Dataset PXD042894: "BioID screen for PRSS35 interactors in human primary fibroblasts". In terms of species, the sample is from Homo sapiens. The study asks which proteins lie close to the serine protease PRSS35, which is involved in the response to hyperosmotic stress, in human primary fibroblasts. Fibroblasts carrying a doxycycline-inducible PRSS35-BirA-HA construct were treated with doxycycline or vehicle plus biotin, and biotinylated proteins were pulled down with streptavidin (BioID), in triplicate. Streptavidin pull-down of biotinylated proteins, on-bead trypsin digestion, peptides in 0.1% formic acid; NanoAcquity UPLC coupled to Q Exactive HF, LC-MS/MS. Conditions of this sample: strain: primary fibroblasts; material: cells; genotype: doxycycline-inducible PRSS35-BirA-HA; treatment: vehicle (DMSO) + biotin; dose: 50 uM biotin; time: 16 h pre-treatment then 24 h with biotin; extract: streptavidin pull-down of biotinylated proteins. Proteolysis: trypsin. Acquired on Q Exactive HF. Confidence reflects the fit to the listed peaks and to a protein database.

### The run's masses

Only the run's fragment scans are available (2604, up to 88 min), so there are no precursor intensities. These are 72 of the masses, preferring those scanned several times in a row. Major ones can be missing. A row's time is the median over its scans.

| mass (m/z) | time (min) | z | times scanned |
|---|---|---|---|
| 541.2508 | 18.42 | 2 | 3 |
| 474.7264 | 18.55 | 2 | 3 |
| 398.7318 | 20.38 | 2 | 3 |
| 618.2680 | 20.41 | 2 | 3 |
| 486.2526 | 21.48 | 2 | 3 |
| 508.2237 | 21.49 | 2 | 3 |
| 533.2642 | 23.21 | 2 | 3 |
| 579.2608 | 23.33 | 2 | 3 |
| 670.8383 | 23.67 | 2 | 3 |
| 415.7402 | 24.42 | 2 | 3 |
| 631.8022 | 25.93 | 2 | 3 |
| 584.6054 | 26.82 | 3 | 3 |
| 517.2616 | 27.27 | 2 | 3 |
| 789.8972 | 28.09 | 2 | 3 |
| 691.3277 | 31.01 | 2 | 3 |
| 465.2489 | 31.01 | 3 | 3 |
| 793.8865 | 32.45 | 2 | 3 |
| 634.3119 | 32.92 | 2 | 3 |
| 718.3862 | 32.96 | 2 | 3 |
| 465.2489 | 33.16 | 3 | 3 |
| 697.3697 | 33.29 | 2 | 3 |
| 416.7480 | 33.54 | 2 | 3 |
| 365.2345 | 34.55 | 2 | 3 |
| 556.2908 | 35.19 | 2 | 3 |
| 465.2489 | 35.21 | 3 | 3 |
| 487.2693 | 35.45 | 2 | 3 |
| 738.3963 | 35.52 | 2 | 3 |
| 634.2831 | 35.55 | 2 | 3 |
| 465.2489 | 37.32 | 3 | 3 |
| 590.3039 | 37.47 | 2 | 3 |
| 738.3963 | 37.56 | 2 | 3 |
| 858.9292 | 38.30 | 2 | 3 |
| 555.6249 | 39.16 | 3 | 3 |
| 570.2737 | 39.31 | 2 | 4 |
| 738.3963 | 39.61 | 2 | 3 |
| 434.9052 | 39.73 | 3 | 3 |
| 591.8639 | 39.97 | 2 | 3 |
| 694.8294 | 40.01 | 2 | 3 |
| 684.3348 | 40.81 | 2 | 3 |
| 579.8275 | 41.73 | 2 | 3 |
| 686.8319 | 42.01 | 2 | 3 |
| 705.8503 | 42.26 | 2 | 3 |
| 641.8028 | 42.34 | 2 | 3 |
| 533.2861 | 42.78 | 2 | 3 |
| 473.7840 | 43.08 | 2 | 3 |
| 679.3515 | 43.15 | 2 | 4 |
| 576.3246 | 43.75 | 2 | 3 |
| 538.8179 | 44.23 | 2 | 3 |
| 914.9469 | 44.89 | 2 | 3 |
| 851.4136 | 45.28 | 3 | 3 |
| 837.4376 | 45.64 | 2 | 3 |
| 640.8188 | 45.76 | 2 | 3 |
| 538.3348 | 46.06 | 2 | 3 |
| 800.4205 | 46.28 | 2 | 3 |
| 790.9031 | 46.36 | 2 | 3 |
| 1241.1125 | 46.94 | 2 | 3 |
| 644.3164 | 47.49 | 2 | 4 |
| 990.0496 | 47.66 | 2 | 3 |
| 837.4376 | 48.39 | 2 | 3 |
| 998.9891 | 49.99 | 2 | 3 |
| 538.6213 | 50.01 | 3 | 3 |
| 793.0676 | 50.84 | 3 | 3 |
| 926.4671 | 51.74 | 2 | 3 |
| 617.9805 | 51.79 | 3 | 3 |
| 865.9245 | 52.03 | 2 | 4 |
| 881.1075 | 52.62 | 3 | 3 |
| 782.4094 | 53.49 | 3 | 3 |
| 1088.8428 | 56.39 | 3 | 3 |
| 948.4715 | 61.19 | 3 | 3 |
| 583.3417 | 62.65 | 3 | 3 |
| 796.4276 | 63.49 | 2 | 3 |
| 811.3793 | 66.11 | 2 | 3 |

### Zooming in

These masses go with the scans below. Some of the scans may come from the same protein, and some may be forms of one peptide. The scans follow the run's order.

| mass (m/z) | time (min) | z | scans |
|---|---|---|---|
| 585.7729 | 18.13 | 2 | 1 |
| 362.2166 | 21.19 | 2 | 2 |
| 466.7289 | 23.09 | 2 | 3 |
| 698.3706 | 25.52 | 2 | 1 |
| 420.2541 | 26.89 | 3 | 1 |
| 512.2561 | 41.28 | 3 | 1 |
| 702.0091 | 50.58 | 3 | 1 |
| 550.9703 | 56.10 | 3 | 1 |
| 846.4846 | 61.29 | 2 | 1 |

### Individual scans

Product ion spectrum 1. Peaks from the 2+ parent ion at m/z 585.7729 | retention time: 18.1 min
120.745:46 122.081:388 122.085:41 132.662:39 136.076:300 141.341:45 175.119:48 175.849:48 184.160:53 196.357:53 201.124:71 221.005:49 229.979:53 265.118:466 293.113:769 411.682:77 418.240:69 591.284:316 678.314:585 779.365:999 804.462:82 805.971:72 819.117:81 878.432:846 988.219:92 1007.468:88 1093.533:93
Peptide candidates: {"YEVTSGGGGTSR": "almost certain"}
Labelled peaks:
| m/z | ion |
|---|---|
| 136.076 | imm. Y |
| 175.119 | y1 |
| 201.124 | VT internal |
| 265.118 | a2 |
| 293.113 | b2 |
| 591.284 | y7 |
| 678.314 | y8 |
| 779.365 | y9 |
| 878.432 | y10 |
| 1007.468 | y11 |

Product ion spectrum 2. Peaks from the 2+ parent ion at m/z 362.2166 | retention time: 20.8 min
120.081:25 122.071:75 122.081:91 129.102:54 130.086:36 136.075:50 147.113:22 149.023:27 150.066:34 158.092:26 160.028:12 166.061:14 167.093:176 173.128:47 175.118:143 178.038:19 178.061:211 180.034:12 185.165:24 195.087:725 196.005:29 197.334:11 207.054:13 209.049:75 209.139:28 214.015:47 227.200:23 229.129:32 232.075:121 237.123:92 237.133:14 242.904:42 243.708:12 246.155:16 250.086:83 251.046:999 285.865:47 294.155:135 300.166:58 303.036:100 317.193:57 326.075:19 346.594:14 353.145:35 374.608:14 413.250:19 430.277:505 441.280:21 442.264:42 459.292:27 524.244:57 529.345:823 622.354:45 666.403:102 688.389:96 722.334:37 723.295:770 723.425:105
Peptide candidates: {"GHVIAAR": "almost certain"}
Labelled peaks:
| m/z | ion |
|---|---|
| 158.092 | y1-NH3 |
| 167.093 | a2 |
| 175.118 | y1 |
| 195.087 | b2 |
| 209.139 | HV-CO internal |
| 229.129 | y2-NH3 |
| 237.133 | HV internal |
| 246.155 | y2 |
| 294.155 | b3 |
| 300.166 | y3-NH3 |
| 317.193 | y3 |
| 413.250 | y4-NH3 |
| 430.277 | y4 |
| 529.345 | y5 |
| 666.403 | y6 |
| 723.425 | precursor |

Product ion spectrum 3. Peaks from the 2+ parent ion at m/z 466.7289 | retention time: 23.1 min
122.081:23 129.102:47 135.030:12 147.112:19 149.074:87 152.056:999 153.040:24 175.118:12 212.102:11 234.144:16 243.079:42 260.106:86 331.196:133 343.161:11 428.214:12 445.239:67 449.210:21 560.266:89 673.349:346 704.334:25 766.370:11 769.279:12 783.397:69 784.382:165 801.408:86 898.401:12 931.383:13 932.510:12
Peptide candidates: {"MQLDNPSK": "almost certain"}
Labelled peaks:
| m/z | ion |
|---|---|
| 129.102 | y1-H2O |
| 147.112 | y1 |
| 212.102 | NP internal |
| 234.144 | y2 |
| 243.079 | b2-NH3 |
| 260.106 | b2 |
| 331.196 | y3 |
| 343.161 | LDN internal |
| 428.214 | y4-NH3 |
| 445.239 | y4 |
| 560.266 | y5 |
| 673.349 | y6 |
| 783.397 | y7-H2O |
| 784.382 | y7-NH3 |
| 801.408 | y7 |

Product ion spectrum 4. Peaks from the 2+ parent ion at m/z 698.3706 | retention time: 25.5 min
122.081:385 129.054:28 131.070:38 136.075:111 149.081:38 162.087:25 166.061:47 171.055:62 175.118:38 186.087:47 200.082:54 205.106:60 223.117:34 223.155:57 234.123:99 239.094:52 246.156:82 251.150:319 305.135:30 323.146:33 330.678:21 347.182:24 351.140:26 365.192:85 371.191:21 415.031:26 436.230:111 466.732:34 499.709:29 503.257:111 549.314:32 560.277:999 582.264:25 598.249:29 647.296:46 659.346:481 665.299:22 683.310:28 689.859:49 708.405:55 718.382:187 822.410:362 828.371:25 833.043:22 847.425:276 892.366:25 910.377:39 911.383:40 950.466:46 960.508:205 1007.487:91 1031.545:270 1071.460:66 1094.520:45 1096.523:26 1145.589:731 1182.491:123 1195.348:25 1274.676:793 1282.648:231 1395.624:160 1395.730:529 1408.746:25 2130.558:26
Peptide candidates: {"LHNAIEGGTQLSR": "almost certain"}
Labelled peaks:
| m/z | ion |
|---|---|
| 175.118 | y1 |
| 223.155 | a2 |
| 251.150 | b2 |
| 323.146 | HNA internal |
| 330.678 | b6-H2O++ |
| 347.182 | b3-H2O |
| 365.192 | b3 |
| 371.191 | AIEG internal |
| 436.230 | b4 |
| 549.314 | b5 |
| 689.859 | precursor-NH3++ |
| 718.382 | y7 |
| 847.425 | y8 |
| 960.508 | y9 |
| 1031.545 | y10 |
| 1145.589 | y11 |
| 1282.648 | y12 |
| 1395.730 | precursor |

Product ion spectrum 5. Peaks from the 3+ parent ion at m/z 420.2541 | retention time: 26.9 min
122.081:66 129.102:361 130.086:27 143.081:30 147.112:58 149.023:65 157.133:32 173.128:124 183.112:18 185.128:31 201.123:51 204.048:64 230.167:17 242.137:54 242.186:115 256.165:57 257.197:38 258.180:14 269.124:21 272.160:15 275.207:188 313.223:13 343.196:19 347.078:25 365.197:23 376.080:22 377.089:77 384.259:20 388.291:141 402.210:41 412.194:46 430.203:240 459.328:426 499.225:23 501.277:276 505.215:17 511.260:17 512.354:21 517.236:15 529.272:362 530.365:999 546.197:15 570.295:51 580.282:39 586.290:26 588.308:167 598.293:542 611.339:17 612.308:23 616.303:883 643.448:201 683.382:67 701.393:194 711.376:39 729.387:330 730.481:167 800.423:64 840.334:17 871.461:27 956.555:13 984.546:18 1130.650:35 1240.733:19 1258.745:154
Peptide candidates: {"ERSGVSLAALKK": "almost certain"}
Labelled peaks:
| m/z | ion |
|---|---|
| 129.102 | y1-H2O |
| 130.086 | y1-NH3 |
| 143.081 | AA internal |
| 147.112 | y1 |
| 157.133 | LA-CO internal |
| 173.128 | SL-CO internal |
| 183.112 | SL-H2O internal |
| 185.128 | LA internal |
| 201.123 | SL internal |
| 230.167 | y4++ |
| 242.186 | LK internal |
| 256.165 | LAA internal |
| 257.197 | y2-H2O |
| 258.180 | y2-NH3 |
| 269.124 | b2-NH3 |
| 272.160 | SLA internal |
| 275.207 | y2 |
| 313.223 | ALK internal |
| 343.196 | SLAA internal |
| 365.197 | b7++ |
| 384.259 | AALK internal |
| 388.291 | y3 |
| 402.210 | a4 |
| 412.194 | b4-H2O |
| 430.203 | b4 |
| 459.328 | y4 |
| 501.277 | a5 |
| 511.260 | b5-H2O |
| 529.272 | b5 |
| 530.365 | y5 |
| 588.308 | a6 |
| 598.293 | b6-H2O |
| 616.303 | b6 |
| 643.448 | y6 |
| 701.393 | a7 |
| 711.376 | b7-H2O |
| 729.387 | b7 |
| 730.481 | y7 |
| 800.423 | b8 |
| 871.461 | b9 |
| 956.555 | a10 |
| 984.546 | b10 |
| 1258.745 | precursor |

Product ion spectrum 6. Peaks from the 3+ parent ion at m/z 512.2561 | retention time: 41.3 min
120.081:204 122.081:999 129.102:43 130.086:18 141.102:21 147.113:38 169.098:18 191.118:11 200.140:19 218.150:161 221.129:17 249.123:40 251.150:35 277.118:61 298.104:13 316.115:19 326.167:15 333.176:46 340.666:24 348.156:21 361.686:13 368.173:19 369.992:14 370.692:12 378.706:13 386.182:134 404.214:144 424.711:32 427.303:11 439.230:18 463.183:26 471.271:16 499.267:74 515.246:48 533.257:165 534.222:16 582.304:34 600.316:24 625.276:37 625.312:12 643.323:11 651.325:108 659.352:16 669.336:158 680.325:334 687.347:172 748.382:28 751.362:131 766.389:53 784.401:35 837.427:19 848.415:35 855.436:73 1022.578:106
Peptide candidates: {"TFHLTSPAFEADAK": "almost certain"}
Labelled peaks:
| m/z | ion |
|---|---|
| 120.081 | imm. F |
| 129.102 | y1-H2O |
| 130.086 | y1-NH3 |
| 141.102 | PA-CO internal |
| 147.113 | y1 |
| 169.098 | PA internal |
| 200.140 | y2-H2O |
| 218.150 | y2 |
| 221.129 | a2 |
| 249.123 | b2 |
| 251.150 | HL internal |
| 277.118 | FE internal |
| 298.104 | EAD-H2O internal |
| 316.115 | EAD internal |
| 333.176 | y3 |
| 340.666 | y6++ |
| 348.156 | AFE internal |
| 368.173 | b3-H2O |
| 386.182 | b3 |
| 404.214 | y4 |
| 424.711 | y8++ |
| 439.230 | HLTS internal |
| 463.183 | FEAD internal |
| 471.271 | a4 |
| 499.267 | b4 |
| 515.246 | y5-H2O |
| 533.257 | y5 |
| 582.304 | b5-H2O |
| 600.316 | b5 |
| 659.352 | a6 |
| 669.336 | b6-H2O |
| 680.325 | y6 |
| 687.347 | b6 |
| 751.362 | y7 |
| 766.389 | b7-H2O |
| 784.401 | b7 |
| 837.427 | b8-H2O |
| 848.415 | y8 |
| 855.436 | b8 |

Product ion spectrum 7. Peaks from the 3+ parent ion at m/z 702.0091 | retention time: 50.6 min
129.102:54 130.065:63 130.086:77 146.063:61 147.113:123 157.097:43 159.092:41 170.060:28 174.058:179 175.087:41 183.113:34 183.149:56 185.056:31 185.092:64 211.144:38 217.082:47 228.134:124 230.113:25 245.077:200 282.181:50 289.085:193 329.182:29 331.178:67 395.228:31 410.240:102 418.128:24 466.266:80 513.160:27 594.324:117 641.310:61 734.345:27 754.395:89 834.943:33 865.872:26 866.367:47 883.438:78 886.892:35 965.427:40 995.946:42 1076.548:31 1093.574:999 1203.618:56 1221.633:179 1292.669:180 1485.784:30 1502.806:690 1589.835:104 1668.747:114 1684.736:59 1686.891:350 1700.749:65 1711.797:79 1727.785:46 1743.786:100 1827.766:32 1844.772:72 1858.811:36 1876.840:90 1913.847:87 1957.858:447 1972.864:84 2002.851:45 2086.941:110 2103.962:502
Peptide candidates: {"(ac)-MDEPSPLAQPLELNQHSR": "almost certain"}
Labelled peaks:
| m/z | ion |
|---|---|
| 146.063 | a1 |
| 157.097 | PS-CO internal |
| 174.058 | b1 |
| 183.149 | PL-CO internal |
| 185.092 | PS internal |
| 211.144 | PL internal |
| 217.082 | DE-CO internal |
| 228.134 | LN internal |
| 245.077 | DE internal |
| 282.181 | PLA internal |
| 289.085 | b2 |
| 395.228 | PSPL internal |
| 410.240 | PLAQ internal |
| 418.128 | b3 |
| 466.266 | PSPLA internal |
| 594.324 | PSPLAQ internal |
| 641.310 | y5 |
| 754.395 | y6 |
| 834.943 | y15-H2O++ |
| 883.438 | y7 |
| 1076.548 | y9-NH3 |
| 1093.574 | y9 |
| 1203.618 | y10-H2O |
| 1221.633 | y10 |
| 1292.669 | y11 |
| 1485.784 | y13-NH3 |
| 1502.806 | y13 |
| 1589.835 | y14 |
| 1686.891 | y15 |

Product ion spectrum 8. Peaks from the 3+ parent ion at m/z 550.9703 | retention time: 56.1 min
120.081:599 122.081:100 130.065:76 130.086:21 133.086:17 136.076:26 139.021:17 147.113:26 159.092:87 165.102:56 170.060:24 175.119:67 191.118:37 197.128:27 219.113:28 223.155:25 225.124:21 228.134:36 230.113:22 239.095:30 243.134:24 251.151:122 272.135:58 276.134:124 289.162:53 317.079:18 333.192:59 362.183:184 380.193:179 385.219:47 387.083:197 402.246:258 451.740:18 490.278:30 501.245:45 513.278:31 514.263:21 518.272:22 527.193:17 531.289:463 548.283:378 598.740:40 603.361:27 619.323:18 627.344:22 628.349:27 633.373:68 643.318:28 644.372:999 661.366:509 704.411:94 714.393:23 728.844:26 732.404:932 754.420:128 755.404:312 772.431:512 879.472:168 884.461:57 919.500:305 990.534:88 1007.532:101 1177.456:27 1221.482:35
Peptide candidates: {"HLEPALAFQLELNR": "almost certain"}
Labelled peaks:
| m/z | ion |
|---|---|
| 120.081 | imm. F |
| 175.119 | y1 |
| 191.118 | AF-CO internal |
| 219.113 | AF internal |
| 223.155 | a2 |
| 225.124 | LE-H2O internal |
| 228.134 | LN internal |
| 243.134 | LE internal |
| 251.151 | b2 |
| 272.135 | y2-NH3 |
| 276.134 | FQ internal |
| 289.162 | y2 |
| 362.183 | b3-H2O |
| 380.193 | b3 |
| 385.219 | y3-NH3 |
| 402.246 | y3 |
| 451.740 | y7-NH3++ |
| 513.278 | y4-H2O |
| 514.263 | y4-NH3 |
| 531.289 | y4 |
| 548.283 | b5 |
| 627.344 | y5-NH3 |
| 628.349 | PALAFQ internal |
| 633.373 | a6 |
| 644.372 | y5 |
| 661.366 | b6 |
| 704.411 | a7 |
| 714.393 | b7-H2O |
| 732.404 | b7 |
| 754.420 | y6-H2O |
| 755.404 | y6-NH3 |
| 772.431 | y6 |
| 879.472 | b8 |
| 919.500 | y7 |
| 990.534 | y8 |
| 1007.532 | b9 |

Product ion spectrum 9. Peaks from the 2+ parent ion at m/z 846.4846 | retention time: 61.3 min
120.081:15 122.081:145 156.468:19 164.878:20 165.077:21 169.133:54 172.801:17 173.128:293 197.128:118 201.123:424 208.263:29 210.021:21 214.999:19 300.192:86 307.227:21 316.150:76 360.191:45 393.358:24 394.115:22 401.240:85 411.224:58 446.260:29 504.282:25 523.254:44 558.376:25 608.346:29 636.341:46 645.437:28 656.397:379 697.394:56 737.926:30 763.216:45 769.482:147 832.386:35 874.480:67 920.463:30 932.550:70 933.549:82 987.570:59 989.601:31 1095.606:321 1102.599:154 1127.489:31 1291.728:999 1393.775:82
Peptide candidates: {"SSLIAEFNSELKILK": "about even"}
Labelled peaks:
| m/z | ion |
|---|---|
| 120.081 | imm. F |
| 401.240 | b4 |
| 1291.728 | y11 |

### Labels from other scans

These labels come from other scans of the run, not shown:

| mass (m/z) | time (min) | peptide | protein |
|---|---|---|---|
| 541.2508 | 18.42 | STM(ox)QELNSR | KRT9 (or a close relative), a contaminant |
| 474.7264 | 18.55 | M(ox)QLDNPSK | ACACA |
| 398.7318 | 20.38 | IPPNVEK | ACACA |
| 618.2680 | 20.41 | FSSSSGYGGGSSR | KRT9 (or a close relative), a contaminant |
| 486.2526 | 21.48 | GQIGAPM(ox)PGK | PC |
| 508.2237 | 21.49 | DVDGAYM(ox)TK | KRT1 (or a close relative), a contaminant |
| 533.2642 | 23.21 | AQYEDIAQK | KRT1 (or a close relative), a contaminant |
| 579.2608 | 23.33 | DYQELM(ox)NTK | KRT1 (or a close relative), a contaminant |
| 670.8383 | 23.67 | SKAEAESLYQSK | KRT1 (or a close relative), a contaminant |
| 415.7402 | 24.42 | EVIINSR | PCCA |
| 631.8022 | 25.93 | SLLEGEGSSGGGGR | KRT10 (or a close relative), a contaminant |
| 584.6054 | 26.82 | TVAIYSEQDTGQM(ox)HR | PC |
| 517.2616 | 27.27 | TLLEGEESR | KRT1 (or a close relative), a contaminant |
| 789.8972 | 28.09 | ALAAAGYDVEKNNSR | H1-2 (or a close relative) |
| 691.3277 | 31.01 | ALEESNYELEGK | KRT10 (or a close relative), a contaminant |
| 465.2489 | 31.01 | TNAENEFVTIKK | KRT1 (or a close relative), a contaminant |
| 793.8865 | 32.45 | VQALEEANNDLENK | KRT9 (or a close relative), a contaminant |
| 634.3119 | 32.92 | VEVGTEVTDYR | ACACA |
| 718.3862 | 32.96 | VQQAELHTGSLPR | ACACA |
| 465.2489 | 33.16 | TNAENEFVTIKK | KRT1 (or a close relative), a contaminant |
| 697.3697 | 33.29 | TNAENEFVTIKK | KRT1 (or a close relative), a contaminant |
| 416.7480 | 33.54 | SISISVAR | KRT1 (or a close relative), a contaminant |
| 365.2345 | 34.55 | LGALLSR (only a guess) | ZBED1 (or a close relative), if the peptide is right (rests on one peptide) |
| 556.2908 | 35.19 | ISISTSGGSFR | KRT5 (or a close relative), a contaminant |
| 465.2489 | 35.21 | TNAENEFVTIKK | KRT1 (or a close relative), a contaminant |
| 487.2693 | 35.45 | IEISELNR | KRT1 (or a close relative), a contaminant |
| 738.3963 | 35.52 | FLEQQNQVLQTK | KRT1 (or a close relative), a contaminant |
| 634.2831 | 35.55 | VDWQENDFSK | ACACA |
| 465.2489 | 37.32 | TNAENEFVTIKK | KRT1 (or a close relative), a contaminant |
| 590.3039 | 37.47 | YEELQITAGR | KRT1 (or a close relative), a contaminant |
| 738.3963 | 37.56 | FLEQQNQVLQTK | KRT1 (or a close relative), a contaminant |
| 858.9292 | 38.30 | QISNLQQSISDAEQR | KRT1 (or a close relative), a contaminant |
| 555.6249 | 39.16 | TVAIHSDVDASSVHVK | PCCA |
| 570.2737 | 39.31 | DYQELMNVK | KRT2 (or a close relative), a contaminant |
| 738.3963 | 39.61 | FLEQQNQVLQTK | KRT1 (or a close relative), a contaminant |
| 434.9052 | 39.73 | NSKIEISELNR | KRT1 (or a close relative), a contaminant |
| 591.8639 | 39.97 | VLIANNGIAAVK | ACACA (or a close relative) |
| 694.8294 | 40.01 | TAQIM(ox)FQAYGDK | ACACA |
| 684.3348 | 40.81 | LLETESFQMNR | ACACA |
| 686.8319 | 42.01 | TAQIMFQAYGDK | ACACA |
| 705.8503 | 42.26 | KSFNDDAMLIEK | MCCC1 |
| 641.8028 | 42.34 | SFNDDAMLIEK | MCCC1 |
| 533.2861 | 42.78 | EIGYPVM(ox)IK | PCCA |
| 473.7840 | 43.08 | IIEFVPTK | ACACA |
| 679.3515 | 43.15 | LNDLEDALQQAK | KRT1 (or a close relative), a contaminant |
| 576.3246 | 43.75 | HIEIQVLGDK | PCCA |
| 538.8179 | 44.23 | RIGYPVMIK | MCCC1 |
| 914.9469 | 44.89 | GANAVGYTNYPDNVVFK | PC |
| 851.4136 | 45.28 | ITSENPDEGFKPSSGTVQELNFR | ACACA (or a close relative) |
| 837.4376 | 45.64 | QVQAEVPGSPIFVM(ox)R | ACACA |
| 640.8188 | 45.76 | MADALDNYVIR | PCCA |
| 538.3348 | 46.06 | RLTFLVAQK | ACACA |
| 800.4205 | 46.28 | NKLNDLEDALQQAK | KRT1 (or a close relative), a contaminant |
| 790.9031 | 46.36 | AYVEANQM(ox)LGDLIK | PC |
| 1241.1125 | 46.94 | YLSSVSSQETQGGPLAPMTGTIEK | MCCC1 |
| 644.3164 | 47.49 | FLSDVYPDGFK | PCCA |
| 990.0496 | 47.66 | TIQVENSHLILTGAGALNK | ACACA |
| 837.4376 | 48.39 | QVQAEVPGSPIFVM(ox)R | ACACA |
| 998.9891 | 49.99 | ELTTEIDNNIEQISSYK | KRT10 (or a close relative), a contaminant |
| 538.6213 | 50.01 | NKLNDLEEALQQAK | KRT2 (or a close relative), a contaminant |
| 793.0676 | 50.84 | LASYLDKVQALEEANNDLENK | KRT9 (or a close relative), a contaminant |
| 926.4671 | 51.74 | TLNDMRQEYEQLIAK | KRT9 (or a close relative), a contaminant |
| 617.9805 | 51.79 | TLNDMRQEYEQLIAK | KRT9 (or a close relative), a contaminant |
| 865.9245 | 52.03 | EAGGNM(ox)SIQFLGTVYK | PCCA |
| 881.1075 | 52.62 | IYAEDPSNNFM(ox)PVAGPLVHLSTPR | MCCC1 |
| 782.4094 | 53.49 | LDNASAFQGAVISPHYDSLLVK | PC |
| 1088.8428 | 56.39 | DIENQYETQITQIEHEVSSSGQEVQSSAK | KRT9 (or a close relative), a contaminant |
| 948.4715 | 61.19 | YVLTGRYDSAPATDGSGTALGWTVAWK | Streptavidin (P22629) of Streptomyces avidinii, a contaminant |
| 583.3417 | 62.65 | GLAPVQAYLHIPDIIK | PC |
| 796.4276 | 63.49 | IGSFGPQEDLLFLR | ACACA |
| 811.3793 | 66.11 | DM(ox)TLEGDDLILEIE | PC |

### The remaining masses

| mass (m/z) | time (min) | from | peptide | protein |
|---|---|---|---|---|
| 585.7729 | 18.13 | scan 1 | YEVTSGGGGTSR | DSP |
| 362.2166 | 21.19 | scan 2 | GHVIAAR | ACACA (or a close relative) |
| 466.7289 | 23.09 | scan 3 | MQLDNPSK | ACACA |
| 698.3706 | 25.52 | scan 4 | LHNAIEGGTQLSR | DKC1 |
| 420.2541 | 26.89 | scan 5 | ERSGVSLAALKK | H1-2 (or a close relative) |
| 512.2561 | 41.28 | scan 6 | TFHLTSPAFEADAK | PRSS35 |
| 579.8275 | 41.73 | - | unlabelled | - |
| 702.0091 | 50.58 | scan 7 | (ac)-MDEPSPLAQPLELNQHSR | ACACA |
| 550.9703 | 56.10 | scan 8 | HLEPALAFQLELNR | ACACA (or a close relative) |
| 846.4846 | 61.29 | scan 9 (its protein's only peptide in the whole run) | SSLIAEFNSELKILK (uncertain) | UNC80, if the peptide is right (rests on one peptide) |

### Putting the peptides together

- Scans 2, 3, 7 and 8: 4 peptides of Acetyl-CoA carboxylase 1 (ACACA, Q13085). These scans cover residues 1-18, 503-509, 818-825 and 1372-1385 of its 2346 residues. 2 of the peptides could also come from a close relative.